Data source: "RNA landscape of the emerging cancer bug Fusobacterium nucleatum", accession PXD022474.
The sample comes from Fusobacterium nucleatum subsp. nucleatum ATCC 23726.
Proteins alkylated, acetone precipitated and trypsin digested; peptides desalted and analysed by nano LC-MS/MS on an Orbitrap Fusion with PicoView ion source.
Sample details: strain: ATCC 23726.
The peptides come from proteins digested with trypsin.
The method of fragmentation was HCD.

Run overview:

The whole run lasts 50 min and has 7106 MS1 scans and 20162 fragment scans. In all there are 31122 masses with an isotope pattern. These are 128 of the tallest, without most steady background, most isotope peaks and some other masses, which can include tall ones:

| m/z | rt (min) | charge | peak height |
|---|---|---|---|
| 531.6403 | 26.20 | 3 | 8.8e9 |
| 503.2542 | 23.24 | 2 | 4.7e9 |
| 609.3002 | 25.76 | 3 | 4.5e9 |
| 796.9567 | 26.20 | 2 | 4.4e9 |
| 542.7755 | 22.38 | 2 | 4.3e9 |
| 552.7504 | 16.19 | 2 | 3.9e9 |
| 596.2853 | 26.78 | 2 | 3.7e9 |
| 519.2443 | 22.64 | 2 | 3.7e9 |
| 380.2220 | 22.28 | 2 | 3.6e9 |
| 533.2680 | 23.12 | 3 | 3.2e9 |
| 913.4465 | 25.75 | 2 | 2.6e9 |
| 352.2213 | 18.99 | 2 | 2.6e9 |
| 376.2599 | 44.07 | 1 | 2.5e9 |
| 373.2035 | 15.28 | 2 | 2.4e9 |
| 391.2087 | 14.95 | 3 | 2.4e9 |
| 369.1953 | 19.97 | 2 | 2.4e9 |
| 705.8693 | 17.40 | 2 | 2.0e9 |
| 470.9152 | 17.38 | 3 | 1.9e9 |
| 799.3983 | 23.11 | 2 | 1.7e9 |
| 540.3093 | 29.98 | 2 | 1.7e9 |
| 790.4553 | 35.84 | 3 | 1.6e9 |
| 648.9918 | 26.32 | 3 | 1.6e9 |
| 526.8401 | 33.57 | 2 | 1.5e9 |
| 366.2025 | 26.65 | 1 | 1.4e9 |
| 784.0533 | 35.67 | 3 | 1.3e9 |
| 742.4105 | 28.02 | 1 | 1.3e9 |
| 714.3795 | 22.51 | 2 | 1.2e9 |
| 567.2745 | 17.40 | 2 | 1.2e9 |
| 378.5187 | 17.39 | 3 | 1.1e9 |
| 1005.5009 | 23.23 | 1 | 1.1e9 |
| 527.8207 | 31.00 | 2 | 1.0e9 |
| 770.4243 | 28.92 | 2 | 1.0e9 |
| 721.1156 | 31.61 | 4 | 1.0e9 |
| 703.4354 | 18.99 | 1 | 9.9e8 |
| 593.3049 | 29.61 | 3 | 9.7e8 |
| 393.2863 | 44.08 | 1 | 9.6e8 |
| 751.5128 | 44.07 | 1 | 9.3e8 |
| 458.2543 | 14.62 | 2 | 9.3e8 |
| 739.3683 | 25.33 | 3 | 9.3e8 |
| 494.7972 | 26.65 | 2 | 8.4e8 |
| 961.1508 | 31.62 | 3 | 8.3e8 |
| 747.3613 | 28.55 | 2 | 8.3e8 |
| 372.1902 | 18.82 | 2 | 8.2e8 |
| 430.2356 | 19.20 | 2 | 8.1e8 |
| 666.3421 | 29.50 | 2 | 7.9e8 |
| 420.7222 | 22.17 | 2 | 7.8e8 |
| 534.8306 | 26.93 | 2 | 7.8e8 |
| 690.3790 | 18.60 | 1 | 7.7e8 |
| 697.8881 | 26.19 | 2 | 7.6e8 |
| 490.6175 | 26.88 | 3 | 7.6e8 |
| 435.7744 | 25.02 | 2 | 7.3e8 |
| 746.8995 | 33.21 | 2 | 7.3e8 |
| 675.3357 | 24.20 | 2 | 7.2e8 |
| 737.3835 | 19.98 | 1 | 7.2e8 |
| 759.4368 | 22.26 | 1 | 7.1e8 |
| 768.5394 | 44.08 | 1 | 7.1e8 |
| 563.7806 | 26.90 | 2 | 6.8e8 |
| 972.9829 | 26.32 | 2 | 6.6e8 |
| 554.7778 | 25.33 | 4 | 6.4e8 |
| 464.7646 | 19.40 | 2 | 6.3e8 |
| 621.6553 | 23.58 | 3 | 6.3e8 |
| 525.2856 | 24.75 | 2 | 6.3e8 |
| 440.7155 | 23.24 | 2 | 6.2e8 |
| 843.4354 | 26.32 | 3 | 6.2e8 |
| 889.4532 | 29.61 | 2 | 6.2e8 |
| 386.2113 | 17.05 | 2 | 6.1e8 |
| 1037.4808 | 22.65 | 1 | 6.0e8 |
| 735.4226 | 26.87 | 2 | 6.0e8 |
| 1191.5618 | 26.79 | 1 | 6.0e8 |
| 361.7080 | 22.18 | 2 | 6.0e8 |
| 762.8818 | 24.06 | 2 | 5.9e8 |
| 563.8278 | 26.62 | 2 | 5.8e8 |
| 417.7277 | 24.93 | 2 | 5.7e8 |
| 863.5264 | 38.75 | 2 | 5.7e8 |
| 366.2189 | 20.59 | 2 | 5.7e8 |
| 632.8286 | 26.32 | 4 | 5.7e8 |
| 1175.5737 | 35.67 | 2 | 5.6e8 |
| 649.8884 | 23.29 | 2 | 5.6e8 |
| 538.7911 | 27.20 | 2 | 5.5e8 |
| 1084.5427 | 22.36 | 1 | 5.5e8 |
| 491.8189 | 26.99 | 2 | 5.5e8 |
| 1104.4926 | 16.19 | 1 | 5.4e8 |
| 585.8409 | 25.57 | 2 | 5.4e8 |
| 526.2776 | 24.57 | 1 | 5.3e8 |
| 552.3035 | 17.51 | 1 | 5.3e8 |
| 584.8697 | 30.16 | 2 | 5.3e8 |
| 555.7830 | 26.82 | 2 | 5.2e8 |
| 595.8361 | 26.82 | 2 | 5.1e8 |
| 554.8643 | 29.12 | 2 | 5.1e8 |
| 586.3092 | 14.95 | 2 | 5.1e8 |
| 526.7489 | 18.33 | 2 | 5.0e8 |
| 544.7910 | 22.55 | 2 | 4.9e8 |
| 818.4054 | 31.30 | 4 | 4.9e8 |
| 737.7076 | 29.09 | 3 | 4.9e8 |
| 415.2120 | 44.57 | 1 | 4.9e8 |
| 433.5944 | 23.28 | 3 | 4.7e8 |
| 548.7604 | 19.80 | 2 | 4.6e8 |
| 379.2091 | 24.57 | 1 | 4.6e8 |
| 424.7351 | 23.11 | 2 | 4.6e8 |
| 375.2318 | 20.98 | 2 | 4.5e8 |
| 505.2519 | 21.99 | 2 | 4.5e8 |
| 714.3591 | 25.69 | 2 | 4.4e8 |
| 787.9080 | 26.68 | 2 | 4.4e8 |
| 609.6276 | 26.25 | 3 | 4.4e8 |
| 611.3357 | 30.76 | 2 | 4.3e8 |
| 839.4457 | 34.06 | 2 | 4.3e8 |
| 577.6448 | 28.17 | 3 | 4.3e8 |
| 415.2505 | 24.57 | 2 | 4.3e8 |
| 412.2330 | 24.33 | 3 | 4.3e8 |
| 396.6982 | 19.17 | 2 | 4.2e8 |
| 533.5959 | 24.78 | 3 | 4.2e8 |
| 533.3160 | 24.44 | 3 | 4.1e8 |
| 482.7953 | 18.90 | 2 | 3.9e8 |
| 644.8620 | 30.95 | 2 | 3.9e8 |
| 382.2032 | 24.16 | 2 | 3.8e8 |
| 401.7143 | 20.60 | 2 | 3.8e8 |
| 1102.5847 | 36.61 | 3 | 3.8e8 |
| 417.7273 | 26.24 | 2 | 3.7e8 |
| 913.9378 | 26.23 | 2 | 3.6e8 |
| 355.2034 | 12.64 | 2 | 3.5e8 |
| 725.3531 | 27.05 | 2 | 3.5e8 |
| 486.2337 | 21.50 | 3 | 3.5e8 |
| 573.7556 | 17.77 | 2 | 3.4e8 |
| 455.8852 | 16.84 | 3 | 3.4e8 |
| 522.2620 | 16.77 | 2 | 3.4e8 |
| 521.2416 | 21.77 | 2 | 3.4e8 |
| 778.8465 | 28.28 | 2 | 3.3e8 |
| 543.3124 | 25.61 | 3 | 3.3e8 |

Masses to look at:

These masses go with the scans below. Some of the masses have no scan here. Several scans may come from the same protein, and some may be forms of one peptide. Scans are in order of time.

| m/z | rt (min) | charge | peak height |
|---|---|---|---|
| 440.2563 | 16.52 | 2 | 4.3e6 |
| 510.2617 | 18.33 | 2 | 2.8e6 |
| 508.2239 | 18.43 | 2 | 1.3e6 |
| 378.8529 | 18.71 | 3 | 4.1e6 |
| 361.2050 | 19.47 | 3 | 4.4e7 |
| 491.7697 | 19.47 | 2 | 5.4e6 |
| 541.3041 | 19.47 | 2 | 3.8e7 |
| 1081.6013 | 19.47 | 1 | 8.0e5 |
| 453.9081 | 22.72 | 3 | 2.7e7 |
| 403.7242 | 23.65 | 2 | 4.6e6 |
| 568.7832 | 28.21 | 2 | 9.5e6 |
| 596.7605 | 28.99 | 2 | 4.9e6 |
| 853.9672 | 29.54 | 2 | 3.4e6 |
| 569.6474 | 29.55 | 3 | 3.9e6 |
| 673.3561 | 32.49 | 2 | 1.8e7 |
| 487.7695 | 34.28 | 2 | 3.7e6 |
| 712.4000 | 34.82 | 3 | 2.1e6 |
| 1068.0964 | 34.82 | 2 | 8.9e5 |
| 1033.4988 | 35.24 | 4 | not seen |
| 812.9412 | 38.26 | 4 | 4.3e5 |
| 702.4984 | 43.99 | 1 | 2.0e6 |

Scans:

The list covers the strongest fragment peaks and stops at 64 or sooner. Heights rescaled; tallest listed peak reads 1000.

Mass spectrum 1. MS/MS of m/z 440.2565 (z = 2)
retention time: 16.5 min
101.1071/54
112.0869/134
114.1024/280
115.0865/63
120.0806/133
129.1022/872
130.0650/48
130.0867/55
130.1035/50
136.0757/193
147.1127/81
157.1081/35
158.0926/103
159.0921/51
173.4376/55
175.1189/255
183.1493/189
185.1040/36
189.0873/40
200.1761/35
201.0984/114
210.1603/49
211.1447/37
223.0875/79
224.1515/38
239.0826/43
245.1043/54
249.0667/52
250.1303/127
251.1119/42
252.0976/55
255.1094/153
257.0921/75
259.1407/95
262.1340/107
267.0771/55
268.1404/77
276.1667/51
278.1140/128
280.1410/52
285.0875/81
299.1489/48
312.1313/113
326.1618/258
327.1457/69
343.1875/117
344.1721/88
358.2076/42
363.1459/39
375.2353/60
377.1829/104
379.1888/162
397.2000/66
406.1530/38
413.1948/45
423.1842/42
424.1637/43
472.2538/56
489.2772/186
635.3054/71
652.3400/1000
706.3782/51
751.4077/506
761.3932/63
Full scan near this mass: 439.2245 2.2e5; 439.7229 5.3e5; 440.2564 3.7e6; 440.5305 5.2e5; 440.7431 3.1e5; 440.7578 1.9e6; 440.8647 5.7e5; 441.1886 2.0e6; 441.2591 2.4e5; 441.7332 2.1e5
Fragment annotation: a1 at 101.11, immonium R-NH3 at 112.09, immonium Y at 136.08, y1-H2O at 157.11, y1-NH3 at 158.09, y1 at 175.12, a2 at 200.18, b2-H2O at 210.16, b2-NH3 at 211.14, y2-NH3 at 259.14, y2 at 276.17, y3-NH3 at 358.21, y3 at 375.24, internal-VYN at 377.18, y4-NH3 at 472.25, y4 at 489.28, y5 at 652.34, y6 at 751.41
Peptide call: KVYNVTR (confidence 0.99)

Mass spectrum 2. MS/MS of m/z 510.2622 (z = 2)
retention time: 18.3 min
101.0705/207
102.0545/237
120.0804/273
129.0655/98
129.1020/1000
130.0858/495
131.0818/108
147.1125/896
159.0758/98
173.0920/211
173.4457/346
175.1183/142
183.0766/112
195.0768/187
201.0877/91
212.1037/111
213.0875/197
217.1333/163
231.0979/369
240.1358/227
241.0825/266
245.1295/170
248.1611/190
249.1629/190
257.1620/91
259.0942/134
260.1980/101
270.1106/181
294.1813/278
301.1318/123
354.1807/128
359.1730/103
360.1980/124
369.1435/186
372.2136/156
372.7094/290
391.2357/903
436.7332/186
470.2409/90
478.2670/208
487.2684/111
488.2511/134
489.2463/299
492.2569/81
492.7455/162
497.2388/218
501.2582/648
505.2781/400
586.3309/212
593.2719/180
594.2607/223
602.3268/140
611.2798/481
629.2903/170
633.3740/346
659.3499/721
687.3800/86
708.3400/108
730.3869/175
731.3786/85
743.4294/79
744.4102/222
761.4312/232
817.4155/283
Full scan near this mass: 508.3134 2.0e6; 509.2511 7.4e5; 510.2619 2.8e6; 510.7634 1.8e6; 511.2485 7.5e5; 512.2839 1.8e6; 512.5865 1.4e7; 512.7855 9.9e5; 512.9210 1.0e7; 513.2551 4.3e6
Fragment annotation: immonium Q at 101.07, a1 at 102.05, immonium F at 120.08, y1-H2O at 129.10, y1-NH3 at 130.09, y1 at 147.11, internal-NP at 212.10, internal-PF-CO at 217.13, a2 at 231.10, b2-H2O at 241.08, internal-PF at 245.13, internal-QK at 257.16, b2 at 259.09, y2 at 294.18, internal-NPF at 359.17, b3-H2O at 369.14, y6-NH3^2 at 372.71, y3 at 391.24, y7-H2O^2 at 436.73, y4-H2O at 487.27, y4-NH3 at 488.25, b4-H2O at 497.24, p-H2O^2 at 501.26, y4 at 505.28, b5-H2O at 611.28, b5 at 629.29, y5 at 633.37, b6-H2O at 708.34, y6-NH3 at 744.41, y6 at 761.43
Peptide call: EEQKNPFK (confidence 0.99)

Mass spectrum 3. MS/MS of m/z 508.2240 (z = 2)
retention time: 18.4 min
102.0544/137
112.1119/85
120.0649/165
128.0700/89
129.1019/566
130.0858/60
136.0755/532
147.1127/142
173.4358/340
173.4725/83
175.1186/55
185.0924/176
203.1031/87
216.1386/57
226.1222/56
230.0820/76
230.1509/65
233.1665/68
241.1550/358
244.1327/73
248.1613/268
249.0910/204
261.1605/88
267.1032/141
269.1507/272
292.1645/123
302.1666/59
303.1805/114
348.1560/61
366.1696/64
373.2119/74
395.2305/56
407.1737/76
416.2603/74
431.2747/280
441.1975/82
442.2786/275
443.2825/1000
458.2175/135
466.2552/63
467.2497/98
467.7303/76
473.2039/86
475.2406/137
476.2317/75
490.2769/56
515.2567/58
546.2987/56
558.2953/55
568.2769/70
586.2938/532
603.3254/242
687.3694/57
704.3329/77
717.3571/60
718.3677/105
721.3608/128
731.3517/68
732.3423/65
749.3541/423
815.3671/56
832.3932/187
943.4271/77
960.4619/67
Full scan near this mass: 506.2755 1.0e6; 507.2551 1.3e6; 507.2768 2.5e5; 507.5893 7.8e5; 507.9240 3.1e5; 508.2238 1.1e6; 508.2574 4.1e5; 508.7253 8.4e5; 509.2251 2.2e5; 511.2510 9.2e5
Fragment annotation: -
Peptide call: no reliable match

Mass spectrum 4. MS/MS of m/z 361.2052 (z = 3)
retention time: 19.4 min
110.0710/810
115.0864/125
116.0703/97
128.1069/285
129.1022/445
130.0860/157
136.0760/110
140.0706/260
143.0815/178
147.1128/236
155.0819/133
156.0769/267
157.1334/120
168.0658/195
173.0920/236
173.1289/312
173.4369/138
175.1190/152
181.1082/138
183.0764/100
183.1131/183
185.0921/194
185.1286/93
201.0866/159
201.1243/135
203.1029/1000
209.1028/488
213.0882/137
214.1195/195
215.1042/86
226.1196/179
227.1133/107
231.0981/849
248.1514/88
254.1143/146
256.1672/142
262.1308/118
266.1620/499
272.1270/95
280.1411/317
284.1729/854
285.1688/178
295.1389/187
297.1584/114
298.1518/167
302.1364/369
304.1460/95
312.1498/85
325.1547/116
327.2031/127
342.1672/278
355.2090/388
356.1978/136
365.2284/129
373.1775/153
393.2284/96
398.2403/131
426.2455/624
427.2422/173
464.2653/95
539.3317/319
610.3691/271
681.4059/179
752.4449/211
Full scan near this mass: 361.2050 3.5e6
Fragment annotation: immonium H at 110.07, y1-H2O at 129.10, y1-NH3 at 130.09, y1 at 147.11, a2 at 173.13, b2-H2O at 183.11, b2 at 201.12, internal-AAA at 214.12, internal-EAA-H2O at 254.11, internal-AAL at 256.17, y2-H2O at 266.16, internal-EAA at 272.13, internal-AAH at 280.14, y2 at 284.17, internal-TEA at 302.14, internal-AAAL at 327.20, y3 at 355.21, internal-LAAH at 393.23, y4 at 426.25, y5 at 539.33, y6 at 610.37, y7 at 681.41, y8 at 752.44
Peptide call: VTEAAALAAHK (confidence 0.99)

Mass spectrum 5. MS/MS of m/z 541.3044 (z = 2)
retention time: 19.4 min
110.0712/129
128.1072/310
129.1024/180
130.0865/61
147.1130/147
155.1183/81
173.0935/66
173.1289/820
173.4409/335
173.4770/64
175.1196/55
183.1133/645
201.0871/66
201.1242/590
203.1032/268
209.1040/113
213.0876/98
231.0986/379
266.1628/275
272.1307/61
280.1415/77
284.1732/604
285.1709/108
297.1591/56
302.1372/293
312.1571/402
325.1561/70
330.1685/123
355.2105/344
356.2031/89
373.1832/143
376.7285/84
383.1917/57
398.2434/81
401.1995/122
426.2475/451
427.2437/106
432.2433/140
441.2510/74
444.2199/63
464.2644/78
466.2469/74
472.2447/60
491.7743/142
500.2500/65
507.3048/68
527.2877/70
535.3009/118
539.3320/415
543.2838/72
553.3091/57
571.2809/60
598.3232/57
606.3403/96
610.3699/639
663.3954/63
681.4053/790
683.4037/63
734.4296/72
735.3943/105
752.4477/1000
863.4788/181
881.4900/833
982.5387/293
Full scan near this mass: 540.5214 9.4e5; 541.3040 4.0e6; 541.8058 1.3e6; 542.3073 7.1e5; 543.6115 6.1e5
Same neutral mass as scan 4, at another charge and at about the same time. Shared peaks include that scan's y1, y2, y3, y4, y5, y6, y7 and y8.
Fragment annotation: immonium H at 110.07, y1-H2O at 129.10, y1-NH3 at 130.09, y1 at 147.11, internal-EA-CO at 173.09, a2 at 173.13, b2-H2O at 183.11, internal-EA at 201.09, b2 at 201.12, internal-TE-CO at 203.10, internal-AH at 209.10, internal-TE-H2O at 213.09, internal-TE at 231.10, y2-H2O at 266.16, internal-AAH at 280.14, y2 at 284.17, internal-TEA at 302.14, b3-H2O at 312.16, b3 at 330.17, y3 at 355.21, y8^2 at 376.73, b4-H2O at 383.19, b4 at 401.20, y4 at 426.25, y9-H2O^2 at 432.24, y9^2 at 441.25, b5 at 472.24, y10^2 at 491.77, y5 at 539.33, b6 at 543.28, y6 at 610.37, y7 at 681.41, y8 at 752.45, y9-H2O at 863.48, y9 at 881.49, y10 at 982.54
Peptide call: VTEAAALAAHK (confidence 0.99)

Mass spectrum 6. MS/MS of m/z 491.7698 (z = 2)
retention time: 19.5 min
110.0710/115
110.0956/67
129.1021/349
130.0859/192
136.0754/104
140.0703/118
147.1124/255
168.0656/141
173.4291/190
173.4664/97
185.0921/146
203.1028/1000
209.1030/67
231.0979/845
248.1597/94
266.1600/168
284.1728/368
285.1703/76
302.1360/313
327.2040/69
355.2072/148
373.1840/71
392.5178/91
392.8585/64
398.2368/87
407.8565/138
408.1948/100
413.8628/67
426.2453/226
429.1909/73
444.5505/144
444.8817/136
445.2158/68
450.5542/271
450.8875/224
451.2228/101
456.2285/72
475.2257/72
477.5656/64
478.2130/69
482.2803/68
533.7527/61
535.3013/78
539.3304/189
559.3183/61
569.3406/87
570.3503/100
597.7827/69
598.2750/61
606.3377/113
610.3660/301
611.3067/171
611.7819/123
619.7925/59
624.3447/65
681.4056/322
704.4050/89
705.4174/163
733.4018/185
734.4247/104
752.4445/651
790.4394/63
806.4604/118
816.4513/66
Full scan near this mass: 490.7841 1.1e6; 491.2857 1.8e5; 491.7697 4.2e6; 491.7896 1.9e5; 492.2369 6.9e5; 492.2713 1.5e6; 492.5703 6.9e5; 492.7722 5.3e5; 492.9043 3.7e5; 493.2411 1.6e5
Relative to scan 4, this peptide measures about 99.07 Da lighter. The two peak together, so the shorter may have broken off the longer in the ion source. Recurring here: scan 4's y1, y2, y3, y4, y5, y6, y7 and y8.
Fragment annotation: immonium H at 110.07, y1-H2O at 129.10, y1-NH3 at 130.09, y1 at 147.11, a2 at 203.10, internal-AH at 209.10, b2 at 231.10, y2-H2O at 266.16, y2 at 284.17, b3 at 302.14, internal-AAAL at 327.20, y3 at 355.21, y4 at 426.25, y5 at 539.33, y6 at 610.37, y7 at 681.41, y8 at 752.44
Peptide call: TEAAALAAHK (confidence 0.99)

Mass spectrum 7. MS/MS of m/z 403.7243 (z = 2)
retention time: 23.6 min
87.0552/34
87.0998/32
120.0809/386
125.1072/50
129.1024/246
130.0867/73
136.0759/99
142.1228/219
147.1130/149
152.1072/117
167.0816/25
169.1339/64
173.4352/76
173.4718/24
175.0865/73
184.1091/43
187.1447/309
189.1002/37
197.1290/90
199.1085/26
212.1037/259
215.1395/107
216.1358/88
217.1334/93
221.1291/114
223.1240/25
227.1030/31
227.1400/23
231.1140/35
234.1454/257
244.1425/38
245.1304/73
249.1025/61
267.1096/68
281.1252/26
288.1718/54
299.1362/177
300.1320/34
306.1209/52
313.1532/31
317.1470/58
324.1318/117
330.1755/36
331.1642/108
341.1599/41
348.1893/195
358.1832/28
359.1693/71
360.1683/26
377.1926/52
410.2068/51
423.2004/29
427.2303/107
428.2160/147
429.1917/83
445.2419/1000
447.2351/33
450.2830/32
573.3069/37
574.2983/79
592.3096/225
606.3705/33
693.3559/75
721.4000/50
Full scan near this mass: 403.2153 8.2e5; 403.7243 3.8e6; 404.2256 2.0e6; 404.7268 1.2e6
Fragment annotation: immonium N at 87.06, immonium F at 120.08, y1-H2O at 129.10, y1-NH3 at 130.09, y1 at 147.11, internal-PN-CO at 184.11, a2 at 187.14, b2-H2O at 197.13, internal-PN at 212.10, b2 at 215.14, y2-H2O at 216.14, internal-FP-CO at 217.13, y4^2 at 223.12, y2 at 234.15, internal-FP at 245.13, internal-PNS-H2O at 281.13, internal-PNS at 299.14, y3-H2O at 330.18, y3-NH3 at 331.16, y3 at 348.19, internal-FPN at 359.17, y4-H2O at 427.23, y4-NH3 at 428.22, y4 at 445.24, b5 at 573.31, y5-H2O at 574.30, y5 at 592.31, y6 at 693.36
Peptide call: LTFPNSK (confidence 0.99)

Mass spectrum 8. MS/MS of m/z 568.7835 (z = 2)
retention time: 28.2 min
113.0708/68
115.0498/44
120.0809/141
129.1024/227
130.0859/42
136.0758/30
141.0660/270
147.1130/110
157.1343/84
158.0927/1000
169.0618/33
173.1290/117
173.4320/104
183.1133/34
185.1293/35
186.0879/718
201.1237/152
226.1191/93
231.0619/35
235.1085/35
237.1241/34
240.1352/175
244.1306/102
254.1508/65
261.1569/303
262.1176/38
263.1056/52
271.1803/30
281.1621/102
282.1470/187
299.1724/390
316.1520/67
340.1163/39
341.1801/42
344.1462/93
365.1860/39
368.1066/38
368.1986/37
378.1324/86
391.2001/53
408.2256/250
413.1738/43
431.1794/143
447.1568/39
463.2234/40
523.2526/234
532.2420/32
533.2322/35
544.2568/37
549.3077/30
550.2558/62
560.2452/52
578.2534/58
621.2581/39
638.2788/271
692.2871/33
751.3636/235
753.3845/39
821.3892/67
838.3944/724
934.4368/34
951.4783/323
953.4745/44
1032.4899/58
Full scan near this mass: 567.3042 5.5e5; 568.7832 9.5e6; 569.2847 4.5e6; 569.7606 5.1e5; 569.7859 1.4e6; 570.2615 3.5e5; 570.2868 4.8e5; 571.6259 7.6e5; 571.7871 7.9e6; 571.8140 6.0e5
Fragment annotation: immonium F at 120.08, y1-H2O at 129.10, y1-NH3 at 130.09, y1 at 147.11, internal-AL-CO at 157.13, a2 at 158.09, b2-NH3 at 169.06, internal-LS-CO at 173.13, internal-LS-H2O at 183.11, internal-AL at 185.13, b2 at 186.09, internal-LS at 201.12, internal-DD at 231.06, internal-DF-CO at 235.11, y2-NH3 at 244.13, y2 at 261.16, internal-FN at 262.12, internal-DF at 263.11, a3 at 271.18, b3-H2O at 281.16, b3-NH3 at 282.15, b3 at 299.17, internal-SLD at 316.15, internal-LDD at 344.15, internal-DDF at 378.13, y3-NH3 at 391.20, y3 at 408.23, internal-SLDD at 431.18, y4 at 523.25, y5-NH3 at 621.26, y5 at 638.28, y6 at 751.36, y7 at 838.39, y8 at 951.48
Peptide call: NALSLDDFNK (confidence 0.99)

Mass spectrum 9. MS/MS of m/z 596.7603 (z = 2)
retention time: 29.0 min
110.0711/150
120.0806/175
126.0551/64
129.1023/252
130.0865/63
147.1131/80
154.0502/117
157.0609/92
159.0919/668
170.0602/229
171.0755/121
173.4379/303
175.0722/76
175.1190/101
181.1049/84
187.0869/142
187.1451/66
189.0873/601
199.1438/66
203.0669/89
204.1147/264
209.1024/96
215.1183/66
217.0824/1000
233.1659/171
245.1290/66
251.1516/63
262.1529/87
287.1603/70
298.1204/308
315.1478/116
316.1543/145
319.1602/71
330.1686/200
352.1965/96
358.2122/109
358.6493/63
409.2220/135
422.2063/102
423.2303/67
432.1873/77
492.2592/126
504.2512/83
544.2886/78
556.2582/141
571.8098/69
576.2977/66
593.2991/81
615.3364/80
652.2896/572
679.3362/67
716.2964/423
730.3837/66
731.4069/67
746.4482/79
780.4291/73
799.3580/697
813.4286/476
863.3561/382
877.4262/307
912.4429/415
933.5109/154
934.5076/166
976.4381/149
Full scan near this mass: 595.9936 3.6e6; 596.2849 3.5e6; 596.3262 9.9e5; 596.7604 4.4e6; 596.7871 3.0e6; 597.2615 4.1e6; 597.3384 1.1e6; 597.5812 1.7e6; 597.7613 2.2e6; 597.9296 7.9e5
Fragment annotation: immonium F at 120.08, y1 at 175.12, a2 at 189.09, b2 at 217.08, y2-NH3 at 245.13, y2 at 262.15, b3 at 330.17, y5^2 at 358.65, y3 at 409.22, y6^2 at 432.19, y4-CH4SO at 492.26, y4 at 556.26, y5-CH4SO at 652.29, y5 at 716.30, y6-CH4SO at 799.36, y6 at 863.36, y7-CH4SO at 912.44, y7 at 976.44
Peptide call: SELFC[Carbamidomethyl]M[Oxidation]FSR (confidence 0.99)

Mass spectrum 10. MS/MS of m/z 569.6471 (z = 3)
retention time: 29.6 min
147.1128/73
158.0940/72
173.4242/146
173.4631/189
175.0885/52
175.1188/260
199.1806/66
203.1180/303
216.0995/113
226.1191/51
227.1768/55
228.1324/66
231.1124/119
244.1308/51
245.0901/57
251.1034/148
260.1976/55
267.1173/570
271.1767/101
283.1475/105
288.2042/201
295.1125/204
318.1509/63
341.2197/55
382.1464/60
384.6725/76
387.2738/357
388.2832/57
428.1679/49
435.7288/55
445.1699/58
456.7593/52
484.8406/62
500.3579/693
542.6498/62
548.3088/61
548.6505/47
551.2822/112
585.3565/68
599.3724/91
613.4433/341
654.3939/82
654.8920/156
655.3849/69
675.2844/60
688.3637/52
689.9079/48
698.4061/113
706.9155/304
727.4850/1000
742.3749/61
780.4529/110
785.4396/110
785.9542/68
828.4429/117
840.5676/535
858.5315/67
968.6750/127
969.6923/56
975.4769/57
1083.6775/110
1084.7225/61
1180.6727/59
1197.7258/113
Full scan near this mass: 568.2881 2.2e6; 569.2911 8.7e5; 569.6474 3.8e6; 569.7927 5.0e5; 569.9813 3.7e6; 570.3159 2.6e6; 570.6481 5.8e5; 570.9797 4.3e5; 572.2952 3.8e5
Fragment annotation: y1-NH3 at 158.09, y1 at 175.12, internal-IL-CO at 199.18, internal-SQ at 216.10, internal-IL at 227.18, b2-CH4SO at 231.11, internal-DK at 244.13, a2 at 267.12, y2-NH3 at 271.18, y2 at 288.20, b2 at 295.11, internal-INI at 341.22, b3 at 382.15, y3 at 387.27, internal-SQND at 445.17, y8^2 at 484.84, y4 at 500.36, y10^2 at 599.37, y5 at 613.44, y11-H2O^2 at 654.39, y11-NH3^2 at 654.89, y12-NH3^2 at 698.41, y12^2 at 706.92, y6 at 727.49, y13^2 at 780.45, y7 at 840.57, y8 at 968.68, y9 at 1083.68, y10 at 1197.73
Peptide call: M[Oxidation]FSQNDKINILVIR (confidence 0.99)

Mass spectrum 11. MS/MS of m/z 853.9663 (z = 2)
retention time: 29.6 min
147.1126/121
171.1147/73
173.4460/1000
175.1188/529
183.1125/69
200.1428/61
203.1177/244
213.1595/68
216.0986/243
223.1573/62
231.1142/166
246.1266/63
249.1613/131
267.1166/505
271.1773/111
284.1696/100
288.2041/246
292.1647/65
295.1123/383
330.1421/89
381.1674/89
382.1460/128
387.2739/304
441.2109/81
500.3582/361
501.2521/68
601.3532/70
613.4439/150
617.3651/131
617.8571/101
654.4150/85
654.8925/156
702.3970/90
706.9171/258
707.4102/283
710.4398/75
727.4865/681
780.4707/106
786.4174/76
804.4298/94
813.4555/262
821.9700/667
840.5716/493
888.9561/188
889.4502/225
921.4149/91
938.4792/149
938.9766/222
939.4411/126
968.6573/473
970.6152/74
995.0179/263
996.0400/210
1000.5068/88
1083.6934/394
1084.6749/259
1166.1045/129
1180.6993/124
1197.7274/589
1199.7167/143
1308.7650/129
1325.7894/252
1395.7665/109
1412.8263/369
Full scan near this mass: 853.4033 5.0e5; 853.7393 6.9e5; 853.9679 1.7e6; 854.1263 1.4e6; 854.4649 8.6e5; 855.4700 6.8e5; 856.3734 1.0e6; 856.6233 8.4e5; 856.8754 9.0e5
The same neutral mass as scan 10, at another charge and at about the same time. The peaks in common include scan 10's y4, y5, y6, y7, y8, y9, y10 and y12^2.
Fragment annotation: y1 at 175.12, internal-LV at 213.16, internal-SQ at 216.10, b2-CH4SO at 231.11, a2 at 267.12, y2-NH3 at 271.18, y2 at 288.20, b2 at 295.11, internal-SQN at 330.14, b3 at 382.15, y3 at 387.27, y4 at 500.36, y5 at 613.44, y11-NH3^2 at 654.89, y12^2 at 706.92, y6 at 727.49, p-CH4SO^2 at 821.97, y7 at 840.57, y8 at 968.66, y9 at 1083.69, y10-NH3 at 1180.70, y10 at 1197.73, y11-NH3 at 1308.77, y11 at 1325.79, y12 at 1412.83
Peptide call: M[Oxidation]FSQNDKINILVIR (confidence 0.99)

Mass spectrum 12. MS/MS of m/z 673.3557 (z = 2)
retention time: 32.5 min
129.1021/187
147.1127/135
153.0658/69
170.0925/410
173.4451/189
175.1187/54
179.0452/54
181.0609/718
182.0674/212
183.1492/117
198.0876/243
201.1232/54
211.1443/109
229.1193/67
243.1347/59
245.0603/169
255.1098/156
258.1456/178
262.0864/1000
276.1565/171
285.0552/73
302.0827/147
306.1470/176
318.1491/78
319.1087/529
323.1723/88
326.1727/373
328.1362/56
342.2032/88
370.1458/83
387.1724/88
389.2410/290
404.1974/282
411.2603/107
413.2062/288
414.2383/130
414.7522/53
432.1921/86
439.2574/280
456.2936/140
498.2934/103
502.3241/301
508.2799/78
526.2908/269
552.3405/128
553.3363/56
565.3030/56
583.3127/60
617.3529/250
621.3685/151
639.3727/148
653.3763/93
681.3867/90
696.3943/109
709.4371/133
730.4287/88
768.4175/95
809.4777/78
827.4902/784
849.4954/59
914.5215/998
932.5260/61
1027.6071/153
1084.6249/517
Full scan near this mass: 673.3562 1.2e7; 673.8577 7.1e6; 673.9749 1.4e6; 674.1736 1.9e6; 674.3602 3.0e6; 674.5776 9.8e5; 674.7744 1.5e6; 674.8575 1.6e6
Fragment annotation: y1-H2O at 129.10, y1 at 147.11, internal-PI-CO at 183.15, b2-CH4SO at 198.09, internal-IS at 201.12, internal-PI at 211.14, internal-ID at 229.12, internal-LE at 243.13, b2-NH3 at 245.06, b3-CH4SO at 255.11, y2-H2O at 258.15, b2 at 262.09, y2 at 276.16, b3-NH3 at 302.08, internal-M[Oxidation]GI at 318.15, b3 at 319.11, internal-PID at 326.17, internal-IDI at 342.20, y3 at 389.24, a4 at 404.20, internal-ISPI at 411.26, internal-SPID at 413.21, b4 at 432.19, internal-PIDI at 439.26, y4 at 502.32, internal-PIDIL at 552.34, y5 at 617.35, internal-PIDILE at 681.39, y7-H2O at 809.48, y7 at 827.49, y8 at 914.52, y9 at 1027.61, y10 at 1084.62
Peptide call: NM[Oxidation]GISPIDILEK (confidence 0.99)

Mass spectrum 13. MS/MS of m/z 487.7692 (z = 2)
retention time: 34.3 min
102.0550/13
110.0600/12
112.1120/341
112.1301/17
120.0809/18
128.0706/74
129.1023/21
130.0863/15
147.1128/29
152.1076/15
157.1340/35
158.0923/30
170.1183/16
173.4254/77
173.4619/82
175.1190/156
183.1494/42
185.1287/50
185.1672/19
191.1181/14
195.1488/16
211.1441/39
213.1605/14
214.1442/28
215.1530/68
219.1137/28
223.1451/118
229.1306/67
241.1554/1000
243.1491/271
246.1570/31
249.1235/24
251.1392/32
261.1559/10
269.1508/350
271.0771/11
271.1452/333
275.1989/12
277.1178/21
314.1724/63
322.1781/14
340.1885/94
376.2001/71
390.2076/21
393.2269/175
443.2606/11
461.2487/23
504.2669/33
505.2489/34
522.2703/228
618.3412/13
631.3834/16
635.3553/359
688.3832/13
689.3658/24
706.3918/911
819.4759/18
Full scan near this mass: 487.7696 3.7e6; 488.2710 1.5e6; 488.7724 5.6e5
Fragment annotation: immonium E at 102.06, immonium F at 120.08, a1 at 128.07, internal-LA-CO at 157.13, y1-NH3 at 158.09, y1 at 175.12, internal-LA at 185.13, internal-FA-CO at 191.12, internal-FA at 219.11, y2-NH3 at 229.13, a2 at 241.16, y2 at 246.16, internal-EF-CO at 249.12, b2-H2O at 251.14, b2 at 269.15, internal-EF at 277.12, internal-ALE at 314.17, b3-H2O at 322.18, b3 at 340.19, y3-NH3 at 376.20, internal-LEF at 390.21, y3 at 393.23, y4 at 522.27, y5 at 635.36, y6-H2O at 688.38, y6-NH3 at 689.37, y6 at 706.39, y7 at 819.48
Peptide call: [Delta:H(2)C(2)]-ELALEFAR (confidence 0.90)

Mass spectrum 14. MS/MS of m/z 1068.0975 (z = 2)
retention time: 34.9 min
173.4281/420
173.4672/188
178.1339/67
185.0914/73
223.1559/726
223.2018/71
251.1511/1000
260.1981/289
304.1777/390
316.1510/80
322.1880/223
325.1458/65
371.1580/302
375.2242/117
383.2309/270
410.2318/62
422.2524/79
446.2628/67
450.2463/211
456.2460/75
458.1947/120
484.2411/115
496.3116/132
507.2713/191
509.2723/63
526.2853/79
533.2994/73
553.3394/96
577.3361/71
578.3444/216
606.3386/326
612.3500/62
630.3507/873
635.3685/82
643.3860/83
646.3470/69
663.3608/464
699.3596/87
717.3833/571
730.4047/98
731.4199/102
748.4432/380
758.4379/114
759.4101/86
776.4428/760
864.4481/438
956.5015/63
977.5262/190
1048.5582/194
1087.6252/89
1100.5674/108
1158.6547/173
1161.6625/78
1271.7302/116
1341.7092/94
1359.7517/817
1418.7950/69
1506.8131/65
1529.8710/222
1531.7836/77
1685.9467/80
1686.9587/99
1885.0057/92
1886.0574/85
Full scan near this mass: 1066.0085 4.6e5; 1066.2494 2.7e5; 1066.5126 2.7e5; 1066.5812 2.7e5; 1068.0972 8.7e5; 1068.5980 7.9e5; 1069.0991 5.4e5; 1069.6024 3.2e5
Fragment annotation: internal-SP at 185.09, a2 at 223.16, b2 at 251.15, y2 at 260.20, b3-H2O at 304.18, b3 at 322.19, internal-PSAD at 371.16, y3 at 375.22, internal-PTLA at 383.23, a4 at 422.25, y4 at 446.26, b4 at 450.25, internal-PSADL at 484.24, internal-PTLAI at 496.31, b5 at 507.27, y5 at 533.30, a6 at 578.34, b6 at 606.34, y6 at 630.35, a7 at 635.37, internal-PTLAIF at 643.39, b7 at 663.36, y7-H2O at 699.36, y7 at 717.38, a8 at 748.44, b8-H2O at 758.44, b8-NH3 at 759.41, b8 at 776.44, y8 at 864.45, y9 at 977.53, y10 at 1048.56, b11 at 1087.63, b12 at 1158.65, y11 at 1161.66, b13 at 1271.73, y13 at 1359.75, b14 at 1418.80, y15 at 1529.87, y17 at 1685.95, y17 M+1 at 1686.96
Peptide call: HLAQGVGIPTLAIFSPSADLK (confidence 0.99)

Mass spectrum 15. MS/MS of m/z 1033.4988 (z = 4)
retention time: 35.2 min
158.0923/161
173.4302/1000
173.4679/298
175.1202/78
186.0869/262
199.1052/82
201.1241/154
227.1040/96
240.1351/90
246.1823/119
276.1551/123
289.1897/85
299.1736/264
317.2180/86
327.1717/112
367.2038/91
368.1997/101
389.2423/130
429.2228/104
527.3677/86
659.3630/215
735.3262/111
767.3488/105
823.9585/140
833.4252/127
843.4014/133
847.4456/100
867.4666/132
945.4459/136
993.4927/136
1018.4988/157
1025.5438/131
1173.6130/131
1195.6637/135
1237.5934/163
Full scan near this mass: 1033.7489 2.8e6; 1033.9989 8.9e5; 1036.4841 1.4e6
Fragment annotation: a2 at 158.09, b2 at 186.09, y2 at 276.16, b3 at 299.17, b4-H2O at 368.20, y3 at 389.24, y7 at 833.43, y14^2 at 847.45, y10 at 1237.59
Peptide call: NALSLDDFNKM[Oxidation]NPEEQFSLIDIETIKEM[Oxidation]SDELIEK (confidence 0.60)

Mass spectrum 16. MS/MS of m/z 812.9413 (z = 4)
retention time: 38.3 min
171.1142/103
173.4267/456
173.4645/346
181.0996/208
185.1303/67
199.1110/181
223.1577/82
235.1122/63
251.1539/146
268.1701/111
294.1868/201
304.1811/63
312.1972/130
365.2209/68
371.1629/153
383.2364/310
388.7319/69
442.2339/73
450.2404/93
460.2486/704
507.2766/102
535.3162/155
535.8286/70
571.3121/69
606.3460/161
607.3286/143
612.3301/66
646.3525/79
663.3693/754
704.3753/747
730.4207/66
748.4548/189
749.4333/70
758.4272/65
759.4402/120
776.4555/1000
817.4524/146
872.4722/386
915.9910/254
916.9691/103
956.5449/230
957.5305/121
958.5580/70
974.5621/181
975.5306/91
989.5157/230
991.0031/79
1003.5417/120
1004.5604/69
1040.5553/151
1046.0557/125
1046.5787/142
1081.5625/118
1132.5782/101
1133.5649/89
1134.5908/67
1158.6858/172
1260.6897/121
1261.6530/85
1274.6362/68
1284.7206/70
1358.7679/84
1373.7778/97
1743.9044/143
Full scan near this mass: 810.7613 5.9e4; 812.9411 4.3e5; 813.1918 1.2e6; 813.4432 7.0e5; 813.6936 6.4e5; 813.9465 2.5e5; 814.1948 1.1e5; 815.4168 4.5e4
Relative to scan 14, this peptide measures about 1113.56 Da heavier. Recurring here: that scan's b2, b5, b6, b7 and b8. Moved by the same mass: scan 14's y2 to 1373.78 (y11 here), y6 to 1743.90 (y15 here).
Fragment annotation: internal-GI at 171.11, internal-PT-H2O at 181.10, internal-LA at 185.13, internal-PT at 199.11, a2 at 223.16, internal-FS at 235.11, b2 at 251.15, internal-GIP at 268.17, internal-IPT-H2O at 294.19, b3-H2O at 304.18, internal-IPT at 312.20, internal-PSAD at 371.16, internal-PTLA at 383.24, b8^2 at 388.73, y4-H2O at 442.23, y4 at 460.25, b5 at 507.28, b11-H2O^2 at 535.32, b6 at 606.35, y5 at 607.33, b7-NH3 at 646.35, b7 at 663.37, y6 at 704.38, a8 at 748.45, b22^3 at 749.43, b8-NH3 at 759.44, b8 at 776.46, y7 at 817.45, y15^2 at 872.47, y16^2 at 915.99, b10-H2O at 956.54, b10-NH3 at 957.53, b10 at 974.56, y17^2 at 989.52, y8 at 1003.54, y18^2 at 1046.06, y19^2 at 1081.56, y9 at 1132.58, b12 at 1158.69, y10 at 1260.69, y23-H2O^2 at 1284.72, y11 at 1373.78, y15 at 1743.90
Peptide call: HLAQGVGIPTLAIFSPSADLKEWLPFPSEK (confidence 0.99)

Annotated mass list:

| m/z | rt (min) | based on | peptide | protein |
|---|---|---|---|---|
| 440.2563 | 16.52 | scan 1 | KVYNVTR | Heptosyltransferase (D5RA34) |
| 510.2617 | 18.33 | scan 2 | EEQKNPFK | Heptosyltransferase (D5RA34) |
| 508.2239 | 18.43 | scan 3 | no label | - |
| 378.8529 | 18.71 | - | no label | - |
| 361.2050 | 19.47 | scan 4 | VTEAAALAAHK | glpX |
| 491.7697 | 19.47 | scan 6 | TEAAALAAHK | glpX |
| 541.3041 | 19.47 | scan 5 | VTEAAALAAHK | glpX |
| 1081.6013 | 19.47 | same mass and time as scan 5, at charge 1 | VTEAAALAAHK | glpX |
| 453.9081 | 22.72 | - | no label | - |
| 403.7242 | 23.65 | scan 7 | LTFPNSK | Heptosyltransferase (D5RA34) |
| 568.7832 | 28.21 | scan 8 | NALSLDDFNK | Heptosyltransferase (D5RA34) |
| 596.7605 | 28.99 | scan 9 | SELFC[Carbamidomethyl]M[Oxidation]FSR | Heptosyltransferase (D5RA34) |
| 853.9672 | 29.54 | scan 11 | M[Oxidation]FSQNDKINILVIR | Heptosyltransferase (D5RA34) |
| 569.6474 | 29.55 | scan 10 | M[Oxidation]FSQNDKINILVIR | Heptosyltransferase (D5RA34) |
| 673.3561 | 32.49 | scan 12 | NM[Oxidation]GISPIDILEK | Heptosyltransferase (D5RA34) |
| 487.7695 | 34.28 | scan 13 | [Delta:H(2)C(2)]-ELALEFAR | glpX |
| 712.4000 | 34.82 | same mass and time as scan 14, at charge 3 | HLAQGVGIPTLAIFSPSADLK | Heptosyltransferase (D5RA34) |
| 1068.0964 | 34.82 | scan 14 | HLAQGVGIPTLAIFSPSADLK | Heptosyltransferase (D5RA34) |
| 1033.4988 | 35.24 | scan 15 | NALSLDDFNKM[Oxidation]NPEEQFSLIDIETIKEM[Oxidation]SDELIEK (uncertain) | Heptosyltransferase (D5RA34), if the peptide is right |
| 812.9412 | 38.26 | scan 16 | HLAQGVGIPTLAIFSPSADLKEWLPFPSEK | Heptosyltransferase (D5RA34) |
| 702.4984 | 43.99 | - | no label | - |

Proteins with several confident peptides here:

- Scans 1, 2, 7, 8, 9, 10, 11, 12, 14 and 16: 9 peptides of Heptosyltransferase (HMPREF0397_0069, D5RA34). These scans cover residues 1-14, 33-39, 67-74, 78-84, 99-107 and 278-329 of its 358 residues. Scan 15 may belong here too.
- Scans 4, 5, 6 and 13: 3 peptides of Fructose-1,6-bisphosphatase (glpX, D5RCD7). These scans cover residues 4-22 of its 346 residues.